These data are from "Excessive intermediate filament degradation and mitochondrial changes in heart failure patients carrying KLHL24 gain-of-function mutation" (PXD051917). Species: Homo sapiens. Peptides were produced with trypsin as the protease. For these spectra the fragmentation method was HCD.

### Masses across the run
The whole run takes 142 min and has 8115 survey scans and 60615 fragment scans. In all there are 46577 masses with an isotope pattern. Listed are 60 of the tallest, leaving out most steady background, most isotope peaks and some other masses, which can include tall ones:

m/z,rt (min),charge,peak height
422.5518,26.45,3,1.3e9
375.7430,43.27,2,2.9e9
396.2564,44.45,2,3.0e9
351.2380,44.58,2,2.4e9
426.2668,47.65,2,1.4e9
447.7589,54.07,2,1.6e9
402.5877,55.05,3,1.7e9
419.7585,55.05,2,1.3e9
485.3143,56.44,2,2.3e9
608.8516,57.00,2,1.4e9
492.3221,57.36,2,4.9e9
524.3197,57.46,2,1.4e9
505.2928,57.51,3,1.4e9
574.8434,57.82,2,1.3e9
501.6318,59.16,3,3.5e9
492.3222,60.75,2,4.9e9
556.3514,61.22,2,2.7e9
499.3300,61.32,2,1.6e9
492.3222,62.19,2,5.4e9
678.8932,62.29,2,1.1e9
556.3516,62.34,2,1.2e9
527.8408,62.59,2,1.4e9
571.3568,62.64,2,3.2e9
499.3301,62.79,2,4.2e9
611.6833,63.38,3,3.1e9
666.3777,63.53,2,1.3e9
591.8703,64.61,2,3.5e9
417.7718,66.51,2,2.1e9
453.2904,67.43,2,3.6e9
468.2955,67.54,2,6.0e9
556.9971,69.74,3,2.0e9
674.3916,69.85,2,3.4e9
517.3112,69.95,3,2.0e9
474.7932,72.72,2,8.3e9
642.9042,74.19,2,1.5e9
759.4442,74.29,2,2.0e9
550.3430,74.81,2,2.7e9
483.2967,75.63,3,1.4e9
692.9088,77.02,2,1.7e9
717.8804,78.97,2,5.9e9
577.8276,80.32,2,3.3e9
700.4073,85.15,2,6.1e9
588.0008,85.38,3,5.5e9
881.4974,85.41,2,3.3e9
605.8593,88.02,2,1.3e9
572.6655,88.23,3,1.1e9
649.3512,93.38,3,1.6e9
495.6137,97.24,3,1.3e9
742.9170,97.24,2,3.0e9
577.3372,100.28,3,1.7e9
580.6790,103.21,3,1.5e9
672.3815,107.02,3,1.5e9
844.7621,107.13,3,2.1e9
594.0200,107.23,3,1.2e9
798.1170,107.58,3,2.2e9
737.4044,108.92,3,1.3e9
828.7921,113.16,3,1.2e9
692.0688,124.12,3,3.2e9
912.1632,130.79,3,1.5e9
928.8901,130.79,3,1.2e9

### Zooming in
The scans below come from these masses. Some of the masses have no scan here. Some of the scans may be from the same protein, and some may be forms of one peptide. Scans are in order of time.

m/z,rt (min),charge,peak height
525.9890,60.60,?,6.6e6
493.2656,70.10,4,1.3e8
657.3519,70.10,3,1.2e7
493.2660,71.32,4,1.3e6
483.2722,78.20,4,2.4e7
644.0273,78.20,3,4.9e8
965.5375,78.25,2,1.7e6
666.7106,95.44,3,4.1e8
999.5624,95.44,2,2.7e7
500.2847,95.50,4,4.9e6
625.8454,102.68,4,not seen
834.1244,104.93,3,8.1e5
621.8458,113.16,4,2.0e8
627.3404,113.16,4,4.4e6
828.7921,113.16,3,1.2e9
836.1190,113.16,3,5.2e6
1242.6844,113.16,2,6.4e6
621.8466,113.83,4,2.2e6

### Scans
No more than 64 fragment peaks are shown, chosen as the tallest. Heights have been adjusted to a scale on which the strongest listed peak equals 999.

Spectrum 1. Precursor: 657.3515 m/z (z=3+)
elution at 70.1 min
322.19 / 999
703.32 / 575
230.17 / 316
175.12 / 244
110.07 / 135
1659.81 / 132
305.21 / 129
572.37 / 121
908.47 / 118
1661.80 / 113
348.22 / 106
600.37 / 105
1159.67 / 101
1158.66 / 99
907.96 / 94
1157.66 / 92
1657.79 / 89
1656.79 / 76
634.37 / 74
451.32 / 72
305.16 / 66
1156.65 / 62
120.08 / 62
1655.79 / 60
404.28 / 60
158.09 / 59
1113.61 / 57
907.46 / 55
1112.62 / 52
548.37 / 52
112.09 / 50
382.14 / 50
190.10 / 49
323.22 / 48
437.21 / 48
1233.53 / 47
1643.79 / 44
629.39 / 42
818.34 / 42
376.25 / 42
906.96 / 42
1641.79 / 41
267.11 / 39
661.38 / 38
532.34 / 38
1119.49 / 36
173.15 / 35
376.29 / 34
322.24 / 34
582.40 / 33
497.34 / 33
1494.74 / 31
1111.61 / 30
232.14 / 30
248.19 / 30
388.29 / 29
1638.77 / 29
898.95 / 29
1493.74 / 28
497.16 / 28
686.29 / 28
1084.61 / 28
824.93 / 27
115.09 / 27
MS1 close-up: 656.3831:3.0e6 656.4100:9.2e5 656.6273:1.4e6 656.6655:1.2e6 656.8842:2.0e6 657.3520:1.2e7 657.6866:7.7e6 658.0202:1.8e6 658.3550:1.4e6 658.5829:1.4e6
Likeliest peptide: [+304.2071]-K[+304.2071]NGLMDHEDFR
Confidence: 0.99
Fragment matches:
322.19 / 999 <y2>
703.32 / 575 <y5>
230.17 / 316 <?>
175.12 / 244 <y1>
110.07 / 135 <imm H>
1659.81 / 132 <?>
305.21 / 129 <tag ion>
572.37 / 121 <?>
908.47 / 118 <?>
1661.80 / 113 <?>
348.22 / 106 <?>
600.37 / 105 <?>
1159.67 / 101 <?>
1158.66 / 99 <?>
907.96 / 94 <?>
1157.66 / 92 <?>
1657.79 / 89 <?>
1656.79 / 76 <?>
634.37 / 74 <b6²⁺>
451.32 / 72 <?>
305.16 / 66 <y2-NH3>
1156.65 / 62 <?>
120.08 / 62 <imm F>
1655.79 / 60 <?>
404.28 / 60 <?>
158.09 / 59 <y1-NH3>
1113.61 / 57 <?>
907.46 / 55 <?>
1112.62 / 52 <?>
548.37 / 52 <?>
112.09 / 50 <imm R-NH3>
382.14 / 50 <internal DHE>
190.10 / 49 <?>
323.22 / 48 <?>
437.21 / 48 <y3>
1233.53 / 47 <y10>
1643.79 / 44 <?>
629.39 / 42 <?>
818.34 / 42 <y6>
376.25 / 42 <?>
906.96 / 42 <?>
1641.79 / 41 <?>
267.11 / 39 <internal HE>
661.38 / 38 <?>
532.34 / 38 <?>
1119.49 / 36 <y9>
173.15 / 35 <?>
376.29 / 34 <?>
322.24 / 34 <?>
582.40 / 33 <?>
497.34 / 33 <?>
1494.74 / 31 <?>
1111.61 / 30 <?>
232.14 / 30 <?>
248.19 / 30 <?>
388.29 / 29 <?>
1638.77 / 29 <?>
898.95 / 29 <?>
1493.74 / 28 <?>
497.16 / 28 <internal DHED>
686.29 / 28 <y5-NH3>
1084.61 / 28 <?>
824.93 / 27 <b9²⁺>
115.09 / 27 <?>

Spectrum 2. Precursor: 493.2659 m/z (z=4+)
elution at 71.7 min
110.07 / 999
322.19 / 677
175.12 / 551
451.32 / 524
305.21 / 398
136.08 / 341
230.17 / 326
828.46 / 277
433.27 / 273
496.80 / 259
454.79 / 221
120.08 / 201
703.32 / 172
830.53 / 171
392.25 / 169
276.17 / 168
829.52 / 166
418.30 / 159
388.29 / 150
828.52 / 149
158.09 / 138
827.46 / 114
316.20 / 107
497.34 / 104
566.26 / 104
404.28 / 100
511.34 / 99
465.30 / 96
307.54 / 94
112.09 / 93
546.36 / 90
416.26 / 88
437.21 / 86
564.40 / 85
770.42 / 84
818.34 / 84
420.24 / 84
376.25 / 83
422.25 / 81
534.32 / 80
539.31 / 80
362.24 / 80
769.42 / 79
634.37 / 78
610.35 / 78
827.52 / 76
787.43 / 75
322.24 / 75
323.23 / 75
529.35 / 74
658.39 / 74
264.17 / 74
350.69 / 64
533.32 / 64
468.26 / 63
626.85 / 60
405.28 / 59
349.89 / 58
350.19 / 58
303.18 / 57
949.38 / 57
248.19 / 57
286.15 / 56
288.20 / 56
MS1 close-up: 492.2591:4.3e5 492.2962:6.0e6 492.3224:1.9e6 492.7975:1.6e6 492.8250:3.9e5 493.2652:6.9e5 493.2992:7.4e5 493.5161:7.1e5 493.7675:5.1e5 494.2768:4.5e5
The same neutral mass as scan 1, at another charge, but 2 min later. Recurring here: that scan's b6²⁺, y1, y2, y3, y5 and y6.
Likeliest peptide: [+304.2071]-K[+304.2071]NGLMDHEDFR
Confidence: 0.99
Fragment matches:
110.07 / 999 <imm H>
322.19 / 677 <y2>
175.12 / 551 <y1>
451.32 / 524 <?>
305.21 / 398 <tag ion>
136.08 / 341 <?>
230.17 / 326 <?>
828.46 / 277 <?>
433.27 / 273 <?>
496.80 / 259 <?>
454.79 / 221 <b3²⁺>
120.08 / 201 <imm F>
703.32 / 172 <y5>
830.53 / 171 <?>
392.25 / 169 <?>
276.17 / 168 <?>
829.52 / 166 <?>
418.30 / 159 <?>
388.29 / 150 <?>
828.52 / 149 <?>
158.09 / 138 <y1-NH3>
827.46 / 114 <?>
316.20 / 107 <?>
497.34 / 104 <?>
566.26 / 104 <y4>
404.28 / 100 <?>
511.34 / 99 <b4²⁺>
465.30 / 96 <?>
307.54 / 94 <?>
112.09 / 93 <imm R-NH3>
546.36 / 90 <?>
416.26 / 88 <?>
437.21 / 86 <y3>
564.40 / 85 <?>
770.42 / 84 <?>
818.34 / 84 <y6>
420.24 / 84 <?>
376.25 / 83 <?>
422.25 / 81 <?>
534.32 / 80 <?>
539.31 / 80 <?>
362.24 / 80 <?>
769.42 / 79 <?>
634.37 / 78 <b6²⁺>
610.35 / 78 <?>
827.52 / 76 <?>
787.43 / 75 <?>
322.24 / 75 <?>
323.23 / 75 <?>
529.35 / 74 <?>
658.39 / 74 <?>
264.17 / 74 <?>
350.69 / 64 <?>
533.32 / 64 <?>
468.26 / 63 <?>
626.85 / 60 <?>
405.28 / 59 <?>
349.89 / 58 <?>
350.19 / 58 <?>
303.18 / 57 <?>
949.38 / 57 <y7>
248.19 / 57 <?>
286.15 / 56 <?>
288.20 / 56 <?>

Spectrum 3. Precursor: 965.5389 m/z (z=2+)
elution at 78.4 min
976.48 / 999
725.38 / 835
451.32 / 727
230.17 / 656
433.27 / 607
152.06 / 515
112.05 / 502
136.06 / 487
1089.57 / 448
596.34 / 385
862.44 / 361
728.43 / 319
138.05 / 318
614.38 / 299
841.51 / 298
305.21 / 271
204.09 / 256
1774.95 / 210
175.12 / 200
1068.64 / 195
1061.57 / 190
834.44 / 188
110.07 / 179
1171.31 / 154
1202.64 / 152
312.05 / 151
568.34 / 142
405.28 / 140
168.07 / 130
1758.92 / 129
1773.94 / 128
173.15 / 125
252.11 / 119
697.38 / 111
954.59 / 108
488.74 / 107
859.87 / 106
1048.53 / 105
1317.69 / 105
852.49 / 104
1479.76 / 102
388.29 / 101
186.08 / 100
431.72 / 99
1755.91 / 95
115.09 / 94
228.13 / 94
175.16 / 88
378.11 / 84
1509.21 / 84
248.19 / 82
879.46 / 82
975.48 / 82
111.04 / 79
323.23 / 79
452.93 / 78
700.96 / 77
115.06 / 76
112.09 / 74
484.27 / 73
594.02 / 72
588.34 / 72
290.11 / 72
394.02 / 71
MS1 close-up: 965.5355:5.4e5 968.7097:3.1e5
Likeliest peptide: [+304.2071]-QYEHNIINYK[+304.2071]
Confidence: 0.99
Fragment matches:
976.48 / 999 <b5>
725.38 / 835 <b3>
451.32 / 727 <y1>
230.17 / 656 <?>
433.27 / 607 <b1>
152.06 / 515 <?>
112.05 / 502 <?>
136.06 / 487 <?>
1089.57 / 448 <b6>
596.34 / 385 <b2>
862.44 / 361 <b4>
728.43 / 319 <y3>
138.05 / 318 <?>
614.38 / 299 <y2>
841.51 / 298 <y4>
305.21 / 271 <tag ion>
204.09 / 256 <?>
1774.95 / 210 <?>
175.12 / 200 <?>
1068.64 / 195 <y6>
1061.57 / 190 <a6>
834.44 / 188 <a4>
110.07 / 179 <imm H>
1171.31 / 154 <?>
1202.64 / 152 <b7>
312.05 / 151 <?>
568.34 / 142 <a2>
405.28 / 140 <a1>
168.07 / 130 <?>
1758.92 / 129 <?>
1773.94 / 128 <?>
173.15 / 125 <?>
252.11 / 119 <internal HN>
697.38 / 111 <a3>
954.59 / 108 <y5>
488.74 / 107 <b5²⁺>
859.87 / 106 <?>
1048.53 / 105 <?>
1317.69 / 105 <?>
852.49 / 104 <?>
1479.76 / 102 <b9>
388.29 / 101 <?>
186.08 / 100 <?>
431.72 / 99 <?>
1755.91 / 95 <?>
115.09 / 94 <?>
228.13 / 94 <internal NI>
175.16 / 88 <?>
378.11 / 84 <?>
1509.21 / 84 <?>
248.19 / 82 <?>
879.46 / 82 <?>
975.48 / 82 <?>
111.04 / 79 <?>
323.23 / 79 <?>
452.93 / 78 <?>
700.96 / 77 <?>
115.06 / 76 <?>
112.09 / 74 <?>
484.27 / 73 <?>
594.02 / 72 <?>
588.34 / 72 <?>
290.11 / 72 <?>
394.02 / 71 <?>

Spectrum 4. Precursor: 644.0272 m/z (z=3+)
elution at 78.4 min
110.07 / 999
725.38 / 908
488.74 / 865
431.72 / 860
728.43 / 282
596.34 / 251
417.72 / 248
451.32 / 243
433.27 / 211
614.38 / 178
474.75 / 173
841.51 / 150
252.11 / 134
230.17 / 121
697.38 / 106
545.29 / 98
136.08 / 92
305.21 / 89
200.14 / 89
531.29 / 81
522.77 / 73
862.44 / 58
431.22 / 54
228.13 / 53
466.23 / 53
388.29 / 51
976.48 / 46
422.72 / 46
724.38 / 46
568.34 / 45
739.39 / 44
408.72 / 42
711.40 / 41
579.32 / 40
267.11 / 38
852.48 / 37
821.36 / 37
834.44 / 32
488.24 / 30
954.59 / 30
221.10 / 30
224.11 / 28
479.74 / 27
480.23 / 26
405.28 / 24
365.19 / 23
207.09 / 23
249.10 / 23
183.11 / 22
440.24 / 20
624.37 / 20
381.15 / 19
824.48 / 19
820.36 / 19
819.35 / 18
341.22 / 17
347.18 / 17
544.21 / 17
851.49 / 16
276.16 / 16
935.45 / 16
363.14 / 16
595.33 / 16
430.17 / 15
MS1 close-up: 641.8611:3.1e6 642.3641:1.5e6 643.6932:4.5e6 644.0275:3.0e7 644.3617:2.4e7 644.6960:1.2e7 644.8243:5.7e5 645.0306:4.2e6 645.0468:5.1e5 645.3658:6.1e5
Same neutral mass as scan 3, at another charge and at about the same time. The peaks in common include that scan's b4, b5, b5²⁺, y1, y2, y3, y4 and y5.
Likeliest peptide: [+304.2071]-QYEHNIINYK[+304.2071]
Confidence: 0.99
Fragment matches:
110.07 / 999 <imm H>
725.38 / 908 <b3>
488.74 / 865 <b5²⁺>
431.72 / 860 <b4²⁺>
728.43 / 282 <y3>
596.34 / 251 <b2>
417.72 / 248 <?>
451.32 / 243 <y1>
433.27 / 211 <b1>
614.38 / 178 <y2>
474.75 / 173 <?>
841.51 / 150 <y4>
252.11 / 134 <internal HN>
230.17 / 121 <?>
697.38 / 106 <a3>
545.29 / 98 <b6²⁺>
136.08 / 92 <imm Y>
305.21 / 89 <tag ion>
200.14 / 89 <internal NI-CO>
531.29 / 81 <?>
522.77 / 73 <?>
862.44 / 58 <b4>
431.22 / 54 <?>
228.13 / 53 <internal NI>
466.23 / 53 <?>
388.29 / 51 <?>
976.48 / 46 <b5>
422.72 / 46 <b4-H2O²⁺>
724.38 / 46 <?>
568.34 / 45 <a2>
739.39 / 44 <?>
408.72 / 42 <?>
711.40 / 41 <y3-NH3>
579.32 / 40 <b2-NH3>
267.11 / 38 <internal EH>
852.48 / 37 <?>
821.36 / 37 <?>
834.44 / 32 <a4>
488.24 / 30 <?>
954.59 / 30 <y5>
221.10 / 30 <?>
224.11 / 28 <internal HN-CO>
479.74 / 27 <b5-H2O²⁺>
480.23 / 26 <b5-NH3²⁺>
405.28 / 24 <a1>
365.19 / 23 <internal HNI>
207.09 / 23 <?>
249.10 / 23 <internal EH-H2O>
183.11 / 22 <?>
440.24 / 20 <?>
624.37 / 20 <?>
381.15 / 19 <internal EHN>
824.48 / 19 <y4-NH3>
820.36 / 19 <?>
819.35 / 18 <?>
341.22 / 17 <internal NII>
347.18 / 17 <?>
544.21 / 17 <internal YEHN>
851.49 / 16 <?>
276.16 / 16 <?>
935.45 / 16 <?>
363.14 / 16 <internal EHN-H2O>
595.33 / 16 <?>
430.17 / 15 <internal YEH>

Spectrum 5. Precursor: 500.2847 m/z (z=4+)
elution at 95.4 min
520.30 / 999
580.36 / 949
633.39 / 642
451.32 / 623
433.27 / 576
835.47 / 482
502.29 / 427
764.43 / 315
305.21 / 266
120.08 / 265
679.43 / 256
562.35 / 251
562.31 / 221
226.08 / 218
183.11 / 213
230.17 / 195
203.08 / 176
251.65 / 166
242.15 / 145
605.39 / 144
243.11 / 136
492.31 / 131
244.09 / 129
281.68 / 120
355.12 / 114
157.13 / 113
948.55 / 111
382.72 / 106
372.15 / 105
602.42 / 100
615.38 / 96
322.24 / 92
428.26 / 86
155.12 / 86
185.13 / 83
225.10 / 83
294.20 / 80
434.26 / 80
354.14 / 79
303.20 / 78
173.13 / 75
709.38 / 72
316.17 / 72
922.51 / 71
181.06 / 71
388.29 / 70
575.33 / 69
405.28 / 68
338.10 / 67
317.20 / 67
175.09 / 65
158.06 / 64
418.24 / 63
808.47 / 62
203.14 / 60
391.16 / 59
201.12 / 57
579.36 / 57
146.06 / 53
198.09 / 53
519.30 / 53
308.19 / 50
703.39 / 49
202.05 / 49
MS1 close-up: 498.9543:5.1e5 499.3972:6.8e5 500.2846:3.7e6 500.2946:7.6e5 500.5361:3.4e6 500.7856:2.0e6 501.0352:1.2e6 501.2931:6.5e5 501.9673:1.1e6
Likeliest peptide: [+304.2071]-QSIMAIQNEVEK[+304.2071]
Confidence: 0.99
Fragment matches:
520.30 / 999 <b2>
580.36 / 949 <y2>
633.39 / 642 <b3>
451.32 / 623 <y1>
433.27 / 576 <b1>
835.47 / 482 <b5>
502.29 / 427 <b2-H2O>
764.43 / 315 <b4>
305.21 / 266 <tag ion>
120.08 / 265 <?>
679.43 / 256 <y3>
562.35 / 251 <y2-H2O>
562.31 / 221 <?>
226.08 / 218 <internal NE-H2O>
183.11 / 213 <internal SI-H2O>
230.17 / 195 <?>
203.08 / 176 <internal MA>
251.65 / 166 <?>
242.15 / 145 <internal IQ>
605.39 / 144 <a3>
243.11 / 136 <internal QN>
492.31 / 131 <a2>
244.09 / 129 <internal NE>
281.68 / 120 <y2-H2O²⁺>
355.12 / 114 <?>
157.13 / 113 <internal AI-CO>
948.55 / 111 <b6>
382.72 / 106 <?>
372.15 / 105 <internal QNE>
602.42 / 100 <?>
615.38 / 96 <b3-H2O>
322.24 / 92 <?>
428.26 / 86 <?>
155.12 / 86 <?>
185.13 / 83 <internal AI>
225.10 / 83 <?>
294.20 / 80 <?>
434.26 / 80 <?>
354.14 / 79 <internal QNE-H2O>
303.20 / 78 <?>
173.13 / 75 <internal SI-CO>
709.38 / 72 <?>
316.17 / 72 <internal IMA>
922.51 / 71 <y5>
181.06 / 71 <?>
388.29 / 70 <?>
575.33 / 69 <?>
405.28 / 68 <a1>
338.10 / 67 <?>
317.20 / 67 <?>
175.09 / 65 <internal MA-CO>
158.06 / 64 <?>
418.24 / 63 <?>
808.47 / 62 <y4>
203.14 / 60 <?>
391.16 / 59 <?>
201.12 / 57 <internal SI>
579.36 / 57 <?>
146.06 / 53 <?>
198.09 / 53 <?>
519.30 / 53 <?>
308.19 / 50 <?>
703.39 / 49 <?>
202.05 / 49 <?>

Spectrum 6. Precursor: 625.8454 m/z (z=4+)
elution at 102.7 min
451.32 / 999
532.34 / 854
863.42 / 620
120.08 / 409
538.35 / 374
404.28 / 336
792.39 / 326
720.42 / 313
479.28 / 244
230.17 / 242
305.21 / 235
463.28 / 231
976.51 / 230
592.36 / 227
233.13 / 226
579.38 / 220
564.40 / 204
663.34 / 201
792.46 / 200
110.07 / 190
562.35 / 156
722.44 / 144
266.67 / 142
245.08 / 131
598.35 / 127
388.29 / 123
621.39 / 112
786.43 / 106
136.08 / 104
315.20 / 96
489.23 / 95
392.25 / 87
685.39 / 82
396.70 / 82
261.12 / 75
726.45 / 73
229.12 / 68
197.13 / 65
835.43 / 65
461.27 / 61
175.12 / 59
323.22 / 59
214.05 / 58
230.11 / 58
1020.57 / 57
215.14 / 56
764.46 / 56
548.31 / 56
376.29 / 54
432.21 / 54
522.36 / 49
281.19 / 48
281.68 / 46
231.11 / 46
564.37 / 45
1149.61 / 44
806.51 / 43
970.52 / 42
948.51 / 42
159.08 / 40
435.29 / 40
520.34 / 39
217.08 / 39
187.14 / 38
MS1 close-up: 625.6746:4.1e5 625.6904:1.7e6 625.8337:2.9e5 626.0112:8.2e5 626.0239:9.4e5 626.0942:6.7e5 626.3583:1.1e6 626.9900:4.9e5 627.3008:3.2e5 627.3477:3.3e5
Likeliest peptide: [+304.2071]-SSIQITGALEDQM[+15.9949]NQLK[+304.2071]
Confidence: 0.99
Fragment matches:
451.32 / 999 <y1>
532.34 / 854 <?>
863.42 / 620 <?>
120.08 / 409 <?>
538.35 / 374 <?>
404.28 / 336 <?>
792.39 / 326 <?>
720.42 / 313 <b4>
479.28 / 244 <b2>
230.17 / 242 <?>
305.21 / 235 <tag ion>
463.28 / 231 <?>
976.51 / 230 <?>
592.36 / 227 <b3>
233.13 / 226 <?>
579.38 / 220 <?>
564.40 / 204 <y2>
663.34 / 201 <y8²⁺>
792.46 / 200 <?>
110.07 / 190 <?>
562.35 / 156 <?>
722.44 / 144 <?>
266.67 / 142 <?>
245.08 / 131 <?>
598.35 / 127 <?>
388.29 / 123 <?>
621.39 / 112 <?>
786.43 / 106 <?>
136.08 / 104 <?>
315.20 / 96 <?>
489.23 / 95 <?>
392.25 / 87 <b1>
685.39 / 82 <?>
396.70 / 82 <?>
261.12 / 75 <?>
726.45 / 73 <?>
229.12 / 68 <?>
197.13 / 65 <?>
835.43 / 65 <?>
461.27 / 61 <b2-H2O>
175.12 / 59 <?>
323.22 / 59 <?>
214.05 / 58 <?>
230.11 / 58 <internal TGA>
1020.57 / 57 <?>
215.14 / 56 <?>
764.46 / 56 <?>
548.31 / 56 <?>
376.29 / 54 <?>
432.21 / 54 <?>
522.36 / 49 <?>
281.19 / 48 <?>
281.68 / 46 <?>
231.11 / 46 <?>
564.37 / 45 <a3>
1149.61 / 44 <?>
806.51 / 43 <y4>
970.52 / 42 <?>
948.51 / 42 <?>
159.08 / 40 <?>
435.29 / 40 <?>
520.34 / 39 <?>
217.08 / 39 <?>
187.14 / 38 <?>
Probable second peptide in the scan: [+304.2071]-GWDEALLTM[+15.9949]SK[+304.2071]/3 at m/z 625.68, with 538.35 y2; 548.31 b2; 685.39 y3; 786.43 y4; 792.39 b4; 863.42 b5; 976.51 b6

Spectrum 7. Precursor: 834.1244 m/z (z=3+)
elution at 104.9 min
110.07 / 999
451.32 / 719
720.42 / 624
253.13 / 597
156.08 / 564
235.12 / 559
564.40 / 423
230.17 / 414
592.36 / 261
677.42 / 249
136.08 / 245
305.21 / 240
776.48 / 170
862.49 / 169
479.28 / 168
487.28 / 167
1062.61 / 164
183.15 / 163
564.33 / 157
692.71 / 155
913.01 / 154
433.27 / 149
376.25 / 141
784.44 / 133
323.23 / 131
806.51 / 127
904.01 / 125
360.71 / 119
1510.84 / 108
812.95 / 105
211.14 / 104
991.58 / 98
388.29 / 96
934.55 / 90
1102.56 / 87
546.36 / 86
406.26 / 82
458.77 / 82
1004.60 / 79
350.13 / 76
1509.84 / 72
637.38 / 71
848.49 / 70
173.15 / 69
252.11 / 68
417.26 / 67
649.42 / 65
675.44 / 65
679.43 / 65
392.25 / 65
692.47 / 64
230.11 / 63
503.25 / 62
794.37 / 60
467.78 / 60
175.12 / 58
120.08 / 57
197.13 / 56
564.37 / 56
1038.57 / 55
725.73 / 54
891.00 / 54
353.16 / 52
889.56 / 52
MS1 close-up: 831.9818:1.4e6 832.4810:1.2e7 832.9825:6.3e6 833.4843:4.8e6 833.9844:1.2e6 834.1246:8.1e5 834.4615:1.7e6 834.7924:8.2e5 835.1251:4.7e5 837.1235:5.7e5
Same neutral mass as scan 6, in a different charge state, but 2 min later. Shared peaks include that scan's b1, b2, b3, b4, y1, y2 and y4.
Likeliest peptide: [+304.2071]-SSIQITGALEDQM[+15.9949]NQLK[+304.2071]
Confidence: 0.99
Fragment matches:
110.07 / 999 <?>
451.32 / 719 <y1>
720.42 / 624 <b4>
253.13 / 597 <?>
156.08 / 564 <?>
235.12 / 559 <?>
564.40 / 423 <y2>
230.17 / 414 <?>
592.36 / 261 <b3>
677.42 / 249 <?>
136.08 / 245 <?>
305.21 / 240 <tag ion>
776.48 / 170 <?>
862.49 / 169 <?>
479.28 / 168 <b2>
487.28 / 167 <?>
1062.61 / 164 <b8>
183.15 / 163 <?>
564.33 / 157 <?>
692.71 / 155 <?>
913.01 / 154 <?>
433.27 / 149 <?>
376.25 / 141 <?>
784.44 / 133 <?>
323.23 / 131 <?>
806.51 / 127 <y4>
904.01 / 125 <?>
360.71 / 119 <?>
1510.84 / 108 <?>
812.95 / 105 <?>
211.14 / 104 <?>
991.58 / 98 <b7>
388.29 / 96 <?>
934.55 / 90 <b6>
1102.56 / 87 <?>
546.36 / 86 <?>
406.26 / 82 <?>
458.77 / 82 <?>
1004.60 / 79 <?>
350.13 / 76 <?>
1509.84 / 72 <?>
637.38 / 71 <?>
848.49 / 70 <?>
173.15 / 69 <?>
252.11 / 68 <?>
417.26 / 67 <?>
649.42 / 65 <?>
675.44 / 65 <y3-NH3>
679.43 / 65 <?>
392.25 / 65 <b1>
692.47 / 64 <y3>
230.11 / 63 <internal TGA>
503.25 / 62 <?>
794.37 / 60 <?>
467.78 / 60 <?>
175.12 / 58 <?>
120.08 / 57 <?>
197.13 / 56 <?>
564.37 / 56 <a3>
1038.57 / 55 <?>
725.73 / 54 <?>
891.00 / 54 <?>
353.16 / 52 <?>
889.56 / 52 <?>

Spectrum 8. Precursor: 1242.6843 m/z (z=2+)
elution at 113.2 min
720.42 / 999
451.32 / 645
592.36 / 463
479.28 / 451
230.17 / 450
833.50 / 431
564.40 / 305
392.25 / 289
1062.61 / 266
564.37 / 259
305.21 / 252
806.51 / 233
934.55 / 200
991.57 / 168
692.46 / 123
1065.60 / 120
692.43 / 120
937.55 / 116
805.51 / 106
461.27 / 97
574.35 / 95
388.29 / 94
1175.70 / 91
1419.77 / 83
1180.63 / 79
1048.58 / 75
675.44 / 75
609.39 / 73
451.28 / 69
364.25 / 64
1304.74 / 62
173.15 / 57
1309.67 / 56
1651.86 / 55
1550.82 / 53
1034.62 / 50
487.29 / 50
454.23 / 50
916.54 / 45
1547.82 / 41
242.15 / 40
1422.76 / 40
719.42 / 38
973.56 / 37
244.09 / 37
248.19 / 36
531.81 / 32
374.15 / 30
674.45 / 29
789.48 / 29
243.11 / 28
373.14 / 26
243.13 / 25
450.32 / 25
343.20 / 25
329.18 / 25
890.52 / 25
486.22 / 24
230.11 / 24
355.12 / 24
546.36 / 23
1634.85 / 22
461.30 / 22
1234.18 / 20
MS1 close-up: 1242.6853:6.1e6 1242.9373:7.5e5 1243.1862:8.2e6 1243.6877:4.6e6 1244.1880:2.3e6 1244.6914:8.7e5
Against scan 7, this peptide measures about 16.00 Da lighter. Recurring here: that scan's b4, b6, b7, b8, y1, y2, y3 and y4.
Likeliest peptide: [+304.2071]-SSIQITGALEDQMNQLK[+304.2071]
Confidence: 0.99
Fragment matches:
720.42 / 999 <b4>
451.32 / 645 <y1>
592.36 / 463 <b3>
479.28 / 451 <b2>
230.17 / 450 <?>
833.50 / 431 <b5>
564.40 / 305 <y2>
392.25 / 289 <b1>
1062.61 / 266 <b8>
564.37 / 259 <a3>
305.21 / 252 <tag ion>
806.51 / 233 <y4>
934.55 / 200 <b6>
991.57 / 168 <b7>
692.46 / 123 <y3>
1065.60 / 120 <y6>
692.43 / 120 <a4>
937.55 / 116 <y5>
805.51 / 106 <a5>
461.27 / 97 <b2-H2O>
574.35 / 95 <b3-H2O>
388.29 / 94 <?>
1175.70 / 91 <b9>
1419.77 / 83 <b11>
1180.63 / 79 <y7>
1048.58 / 75 <y6-NH3>
675.44 / 75 <y3-NH3>
609.39 / 73 <?>
451.28 / 69 <a2>
364.25 / 64 <a1>
1304.74 / 62 <b10>
173.15 / 57 <?>
1309.67 / 56 <y8>
1651.86 / 55 <y12>
1550.82 / 53 <y11>
1034.62 / 50 <a8>
487.29 / 50 <?>
454.23 / 50 <?>
916.54 / 45 <b6-H2O>
1547.82 / 41 <b12>
242.15 / 40 <internal IQ>
1422.76 / 40 <y9>
719.42 / 38 <?>
973.56 / 37 <b7-H2O>
244.09 / 37 <internal DQ>
248.19 / 36 <?>
531.81 / 32 <?>
374.15 / 30 <internal QMN>
674.45 / 29 <y3-H2O>
789.48 / 29 <y4-NH3>
243.11 / 28 <internal NQ>
373.14 / 26 <internal EDQ>
243.13 / 25 <internal LE>
450.32 / 25 <?>
343.20 / 25 <internal QIT>
329.18 / 25 <internal SIQ>
890.52 / 25 <?>
486.22 / 24 <internal LEDQ>
230.11 / 24 <internal TGA>
355.12 / 24 <internal EDQ-H2O>
546.36 / 23 <?>
1634.85 / 22 <y12-NH3>
461.30 / 22 <?>
1234.18 / 20 <prec-NH3²⁺>

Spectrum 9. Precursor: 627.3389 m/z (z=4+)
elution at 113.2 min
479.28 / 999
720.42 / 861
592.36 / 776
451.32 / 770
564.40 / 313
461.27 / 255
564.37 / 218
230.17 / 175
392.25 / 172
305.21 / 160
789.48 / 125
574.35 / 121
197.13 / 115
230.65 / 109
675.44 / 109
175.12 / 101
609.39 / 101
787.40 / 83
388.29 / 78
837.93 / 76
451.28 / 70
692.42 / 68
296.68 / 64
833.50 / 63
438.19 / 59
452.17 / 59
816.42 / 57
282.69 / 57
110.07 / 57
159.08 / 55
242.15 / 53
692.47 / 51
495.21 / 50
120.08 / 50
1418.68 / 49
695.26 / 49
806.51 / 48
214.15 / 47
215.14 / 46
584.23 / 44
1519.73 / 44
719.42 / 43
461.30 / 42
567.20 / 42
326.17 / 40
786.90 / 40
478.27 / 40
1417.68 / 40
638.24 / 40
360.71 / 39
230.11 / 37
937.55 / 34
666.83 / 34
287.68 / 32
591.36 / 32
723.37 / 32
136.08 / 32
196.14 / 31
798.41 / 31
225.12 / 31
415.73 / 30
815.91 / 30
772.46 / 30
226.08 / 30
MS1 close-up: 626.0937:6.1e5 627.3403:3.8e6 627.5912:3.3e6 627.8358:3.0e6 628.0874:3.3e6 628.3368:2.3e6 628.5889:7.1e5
Relative to scan 8, this peptide measures about 21.97 Da heavier. The peaks in common include scan 8's b2, b3, b4, b5, y1, y2, y4 and y5.
Likeliest peptide: [+304.2071]-SSIQITGALEDQMNQLK[+304.2071], carrying a sodium ion in place of a proton (+21.982 Da) at an undetermined site
Confidence: 0.90
Fragment matches:
479.28 / 999 <b2>
720.42 / 861 <b4>
592.36 / 776 <b3>
451.32 / 770 <y1>
564.40 / 313 <y2>
461.27 / 255 <b2-H2O>
564.37 / 218 <a3>
230.17 / 175 <?>
392.25 / 172 <b1>
305.21 / 160 <tag ion>
789.48 / 125 <y4-NH3>
574.35 / 121 <b3-H2O>
197.13 / 115 <internal IT-H2O>
230.65 / 109 <?>
675.44 / 109 <y3-NH3>
175.12 / 101 <?>
609.39 / 101 <?>
787.40 / 83 <?>
388.29 / 78 <?>
837.93 / 76 <?>
451.28 / 70 <a2>
692.42 / 68 <?>
296.68 / 64 <?>
833.50 / 63 <b5>
438.19 / 59 <?>
452.17 / 59 <?>
816.42 / 57 <?>
282.69 / 57 <?>
110.07 / 57 <?>
159.08 / 55 <internal TG>
242.15 / 53 <internal IQ>
692.47 / 51 <?>
495.21 / 50 <?>
120.08 / 50 <?>
1418.68 / 49 <?>
695.26 / 49 <?>
806.51 / 48 <y4>
214.15 / 47 <internal IQ-CO>
215.14 / 46 <internal IT>
584.23 / 44 <?>
1519.73 / 44 <?>
719.42 / 43 <?>
461.30 / 42 <?>
567.20 / 42 <?>
326.17 / 40 <?>
786.90 / 40 <y11²⁺>
478.27 / 40 <?>
1417.68 / 40 <?>
638.24 / 40 <?>
360.71 / 39 <?>
230.11 / 37 <internal TGA>
937.55 / 34 <y5>
666.83 / 34 <?>
287.68 / 32 <?>
591.36 / 32 <?>
723.37 / 32 <?>
136.08 / 32 <?>
196.14 / 31 <?>
798.41 / 31 <?>
225.12 / 31 <?>
415.73 / 30 <?>
815.91 / 30 <?>
772.46 / 30 <?>
226.08 / 30 <?>

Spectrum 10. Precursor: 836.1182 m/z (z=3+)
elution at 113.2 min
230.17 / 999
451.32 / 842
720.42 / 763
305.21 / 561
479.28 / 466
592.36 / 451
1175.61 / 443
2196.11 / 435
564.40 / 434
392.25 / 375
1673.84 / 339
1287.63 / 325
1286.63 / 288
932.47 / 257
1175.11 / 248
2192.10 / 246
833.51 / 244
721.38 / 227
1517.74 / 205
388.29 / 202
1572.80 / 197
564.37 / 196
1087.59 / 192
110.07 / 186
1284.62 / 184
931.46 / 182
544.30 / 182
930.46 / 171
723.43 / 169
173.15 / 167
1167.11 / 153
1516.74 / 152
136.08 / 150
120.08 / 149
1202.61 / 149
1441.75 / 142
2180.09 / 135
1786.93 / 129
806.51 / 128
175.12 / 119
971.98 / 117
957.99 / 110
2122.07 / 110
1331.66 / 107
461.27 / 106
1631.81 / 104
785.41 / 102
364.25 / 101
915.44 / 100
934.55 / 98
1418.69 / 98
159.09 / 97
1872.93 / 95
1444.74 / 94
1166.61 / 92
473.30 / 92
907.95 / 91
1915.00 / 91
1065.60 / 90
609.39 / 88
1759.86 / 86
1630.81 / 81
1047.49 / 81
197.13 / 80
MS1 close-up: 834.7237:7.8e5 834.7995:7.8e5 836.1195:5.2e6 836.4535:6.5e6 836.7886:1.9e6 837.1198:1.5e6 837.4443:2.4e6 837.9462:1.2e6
The same neutral mass as scan 9, at another charge and at about the same time. A modification may sit on another residue here, which would move the fragments between the two sites. The peaks in common include that scan's b1, b2, b3, b4, b5, y1, y2 and y4.
Likeliest peptide: [+304.2071]-SSIQITGALEDQMNQLK[+304.2071], carrying a sodium ion in place of a proton (+21.982 Da) at an undetermined site
Confidence: 0.90
Fragment matches:
230.17 / 999 <?>
451.32 / 842 <y1>
720.42 / 763 <b4>
305.21 / 561 <tag ion>
479.28 / 466 <b2>
592.36 / 451 <b3>
1175.61 / 443 <?>
2196.11 / 435 <?>
564.40 / 434 <y2>
392.25 / 375 <b1>
1673.84 / 339 <y12>
1287.63 / 325 <?>
1286.63 / 288 <?>
932.47 / 257 <?>
1175.11 / 248 <?>
2192.10 / 246 <?>
833.51 / 244 <b5>
721.38 / 227 <?>
1517.74 / 205 <?>
388.29 / 202 <?>
1572.80 / 197 <y11>
564.37 / 196 <a3>
1087.59 / 192 <?>
110.07 / 186 <?>
1284.62 / 184 <?>
931.46 / 182 <?>
544.30 / 182 <?>
930.46 / 171 <?>
723.43 / 169 <?>
173.15 / 167 <?>
1167.11 / 153 <?>
1516.74 / 152 <?>
136.08 / 150 <?>
120.08 / 149 <?>
1202.61 / 149 <y7>
1441.75 / 142 <b11>
2180.09 / 135 <?>
1786.93 / 129 <y13>
806.51 / 128 <y4>
175.12 / 119 <?>
971.98 / 117 <?>
957.99 / 110 <y14²⁺>
2122.07 / 110 <?>
1331.66 / 107 <y8>
461.27 / 106 <b2-H2O>
1631.81 / 104 <?>
785.41 / 102 <?>
364.25 / 101 <a1>
915.44 / 100 <?>
934.55 / 98 <b6>
1418.69 / 98 <?>
159.09 / 97 <?>
1872.93 / 95 <?>
1444.74 / 94 <y9>
1166.61 / 92 <?>
473.30 / 92 <?>
907.95 / 91 <?>
1915.00 / 91 <y14>
1065.60 / 90 <y6>
609.39 / 88 <?>
1759.86 / 86 <?>
1630.81 / 81 <?>
1047.49 / 81 <?>
197.13 / 80 <?>

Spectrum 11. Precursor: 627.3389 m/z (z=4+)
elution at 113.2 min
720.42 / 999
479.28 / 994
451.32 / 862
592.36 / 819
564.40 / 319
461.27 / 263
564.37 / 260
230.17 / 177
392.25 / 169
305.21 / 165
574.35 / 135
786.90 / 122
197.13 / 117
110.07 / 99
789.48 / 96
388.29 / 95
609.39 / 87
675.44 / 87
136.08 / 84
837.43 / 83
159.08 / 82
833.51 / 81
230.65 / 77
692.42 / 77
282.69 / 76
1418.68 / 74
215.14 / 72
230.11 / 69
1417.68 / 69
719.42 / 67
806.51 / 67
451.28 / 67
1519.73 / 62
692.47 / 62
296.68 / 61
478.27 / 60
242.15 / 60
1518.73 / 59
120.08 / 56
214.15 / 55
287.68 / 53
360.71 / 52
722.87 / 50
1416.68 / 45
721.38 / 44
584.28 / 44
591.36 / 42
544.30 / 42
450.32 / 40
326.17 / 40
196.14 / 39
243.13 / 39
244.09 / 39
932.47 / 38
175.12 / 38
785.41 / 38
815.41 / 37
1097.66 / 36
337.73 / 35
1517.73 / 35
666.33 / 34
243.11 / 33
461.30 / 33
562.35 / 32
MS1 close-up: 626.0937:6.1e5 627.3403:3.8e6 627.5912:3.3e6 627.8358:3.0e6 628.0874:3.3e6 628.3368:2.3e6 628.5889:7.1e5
Same precursor as scan 9 and at about the same time. A modification may sit on another residue here, which would move the fragments between the two sites. Recurring here: that scan's b2, b3, b4, b5, y1, y2, y4 and y11²⁺.
Likeliest peptide: [+304.2071]-SSIQITGALEDQMNQLK[+304.2071] + a sodium ion in place of a proton (+21.982 Da) (site open)
Confidence: 0.90
Fragment matches:
720.42 / 999 <b4>
479.28 / 994 <b2>
451.32 / 862 <y1>
592.36 / 819 <b3>
564.40 / 319 <y2>
461.27 / 263 <b2-H2O>
564.37 / 260 <a3>
230.17 / 177 <?>
392.25 / 169 <b1>
305.21 / 165 <tag ion>
574.35 / 135 <b3-H2O>
786.90 / 122 <y11²⁺>
197.13 / 117 <internal IT-H2O>
110.07 / 99 <?>
789.48 / 96 <y4-NH3>
388.29 / 95 <?>
609.39 / 87 <?>
675.44 / 87 <y3-NH3>
136.08 / 84 <?>
837.43 / 83 <y12²⁺>
159.08 / 82 <internal TG>
833.51 / 81 <b5>
230.65 / 77 <?>
692.42 / 77 <?>
282.69 / 76 <?>
1418.68 / 74 <?>
215.14 / 72 <internal IT>
230.11 / 69 <internal TGA>
1417.68 / 69 <?>
719.42 / 67 <?>
806.51 / 67 <y4>
451.28 / 67 <a2>
1519.73 / 62 <?>
692.47 / 62 <?>
296.68 / 61 <?>
478.27 / 60 <?>
242.15 / 60 <internal IQ>
1518.73 / 59 <?>
120.08 / 56 <?>
214.15 / 55 <internal IQ-CO>
287.68 / 53 <?>
360.71 / 52 <?>
722.87 / 50 <y9²⁺>
1416.68 / 45 <?>
721.38 / 44 <?>
584.28 / 44 <?>
591.36 / 42 <?>
544.30 / 42 <?>
450.32 / 40 <?>
326.17 / 40 <?>
196.14 / 39 <?>
243.13 / 39 <internal LE>
244.09 / 39 <?>
932.47 / 38 <?>
175.12 / 38 <?>
785.41 / 38 <?>
815.41 / 37 <?>
1097.66 / 36 <?>
337.73 / 35 <?>
1517.73 / 35 <?>
666.33 / 34 <y8²⁺>
243.11 / 33 <internal NQ>
461.30 / 33 <?>
562.35 / 32 <?>

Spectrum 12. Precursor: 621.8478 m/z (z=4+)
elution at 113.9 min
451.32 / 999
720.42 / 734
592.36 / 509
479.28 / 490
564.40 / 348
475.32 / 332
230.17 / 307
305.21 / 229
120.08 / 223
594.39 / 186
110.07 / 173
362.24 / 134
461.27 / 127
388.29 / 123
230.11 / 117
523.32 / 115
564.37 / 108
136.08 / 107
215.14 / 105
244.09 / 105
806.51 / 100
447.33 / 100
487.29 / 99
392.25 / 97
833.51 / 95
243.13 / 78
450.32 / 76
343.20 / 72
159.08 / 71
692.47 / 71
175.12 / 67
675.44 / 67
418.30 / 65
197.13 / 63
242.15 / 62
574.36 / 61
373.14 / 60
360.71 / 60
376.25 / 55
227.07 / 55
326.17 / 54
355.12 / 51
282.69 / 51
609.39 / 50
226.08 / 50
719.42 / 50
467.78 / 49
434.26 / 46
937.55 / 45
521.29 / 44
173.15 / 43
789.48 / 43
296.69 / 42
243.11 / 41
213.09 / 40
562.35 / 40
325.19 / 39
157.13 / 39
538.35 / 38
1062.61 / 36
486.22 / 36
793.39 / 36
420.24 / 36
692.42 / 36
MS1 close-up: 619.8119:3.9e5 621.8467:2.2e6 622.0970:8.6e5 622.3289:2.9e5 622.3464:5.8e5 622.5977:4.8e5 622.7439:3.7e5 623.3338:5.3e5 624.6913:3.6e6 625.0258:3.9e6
The same neutral mass as scan 8, at another charge. Shared peaks include that scan's b4, b5, b8, y1, y2, y3, y4 and y5.
Likeliest peptide: [+304.2071]-SSIQITGALEDQMNQLK[+304.2071]
Confidence: 0.99
Fragment matches:
451.32 / 999 <y1>
720.42 / 734 <b4>
592.36 / 509 <b3>
479.28 / 490 <b2>
564.40 / 348 <y2>
475.32 / 332 <?>
230.17 / 307 <?>
305.21 / 229 <tag ion>
120.08 / 223 <?>
594.39 / 186 <?>
110.07 / 173 <?>
362.24 / 134 <?>
461.27 / 127 <b2-H2O>
388.29 / 123 <?>
230.11 / 117 <internal TGA>
523.32 / 115 <?>
564.37 / 108 <a3>
136.08 / 107 <?>
215.14 / 105 <internal IT>
244.09 / 105 <internal DQ>
806.51 / 100 <y4>
447.33 / 100 <?>
487.29 / 99 <?>
392.25 / 97 <b1>
833.51 / 95 <b5>
243.13 / 78 <internal LE>
450.32 / 76 <?>
343.20 / 72 <internal QIT>
159.08 / 71 <internal TG>
692.47 / 71 <y3>
175.12 / 67 <?>
675.44 / 67 <y3-NH3>
418.30 / 65 <?>
197.13 / 63 <internal IT-H2O>
242.15 / 62 <internal IQ>
574.36 / 61 <b3-H2O>
373.14 / 60 <internal EDQ>
360.71 / 60 <?>
376.25 / 55 <?>
227.07 / 55 <?>
326.17 / 54 <?>
355.12 / 51 <internal EDQ-H2O>
282.69 / 51 <?>
609.39 / 50 <?>
226.08 / 50 <?>
719.42 / 50 <?>
467.78 / 49 <?>
434.26 / 46 <?>
937.55 / 45 <y5>
521.29 / 44 <?>
173.15 / 43 <?>
789.48 / 43 <y4-NH3>
296.69 / 42 <?>
243.11 / 41 <internal NQ>
213.09 / 40 <?>
562.35 / 40 <?>
325.19 / 39 <internal QIT-H2O>
157.13 / 39 <?>
538.35 / 38 <?>
1062.61 / 36 <b8>
486.22 / 36 <internal LEDQ>
793.39 / 36 <?>
420.24 / 36 <?>
692.42 / 36 <a4>

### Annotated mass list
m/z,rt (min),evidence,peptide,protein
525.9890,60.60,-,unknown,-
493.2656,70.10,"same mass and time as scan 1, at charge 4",[+304.2071]-K[+304.2071]NGLMDHEDFR,ACTN2
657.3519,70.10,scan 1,[+304.2071]-K[+304.2071]NGLMDHEDFR,ACTN2
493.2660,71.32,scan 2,[+304.2071]-K[+304.2071]NGLMDHEDFR,ACTN2
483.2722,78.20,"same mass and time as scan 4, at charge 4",[+304.2071]-QYEHNIINYK[+304.2071],ACTN2
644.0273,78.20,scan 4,[+304.2071]-QYEHNIINYK[+304.2071],ACTN2
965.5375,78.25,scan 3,[+304.2071]-QYEHNIINYK[+304.2071],ACTN2
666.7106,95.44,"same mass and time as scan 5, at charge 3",[+304.2071]-QSIMAIQNEVEK[+304.2071],ACTN2
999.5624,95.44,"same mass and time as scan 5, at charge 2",[+304.2071]-QSIMAIQNEVEK[+304.2071],ACTN2
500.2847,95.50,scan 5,[+304.2071]-QSIMAIQNEVEK[+304.2071],ACTN2
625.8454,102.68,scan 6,[+304.2071]-SSIQITGALEDQM[+15.9949]NQLK[+304.2071],ACTN2
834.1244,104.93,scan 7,[+304.2071]-SSIQITGALEDQM[+15.9949]NQLK[+304.2071],ACTN2
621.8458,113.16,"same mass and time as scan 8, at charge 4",[+304.2071]-SSIQITGALEDQMNQLK[+304.2071],ACTN2
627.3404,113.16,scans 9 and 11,"[+304.2071]-SSIQITGALEDQMNQLK[+304.2071] and a sodium ion in place of a proton (+21.982 Da), position not fixed by the fragments",ACTN2
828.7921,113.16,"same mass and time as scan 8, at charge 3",[+304.2071]-SSIQITGALEDQMNQLK[+304.2071],ACTN2
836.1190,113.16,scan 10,"[+304.2071]-SSIQITGALEDQMNQLK[+304.2071], carrying a sodium ion in place of a proton (+21.982 Da) at an undetermined site",ACTN2
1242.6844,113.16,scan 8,[+304.2071]-SSIQITGALEDQMNQLK[+304.2071],ACTN2
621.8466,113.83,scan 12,[+304.2071]-SSIQITGALEDQMNQLK[+304.2071],ACTN2

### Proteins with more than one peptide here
- Scans 1, 2, 3, 4, 5, 6, 7, 8, 9, 10, 11 and 12: 4 peptides of Alpha-actinin-2 (ACTN2, P35609). These scans cover residues 573-584, 663-689 and 769-779 of its 894 residues.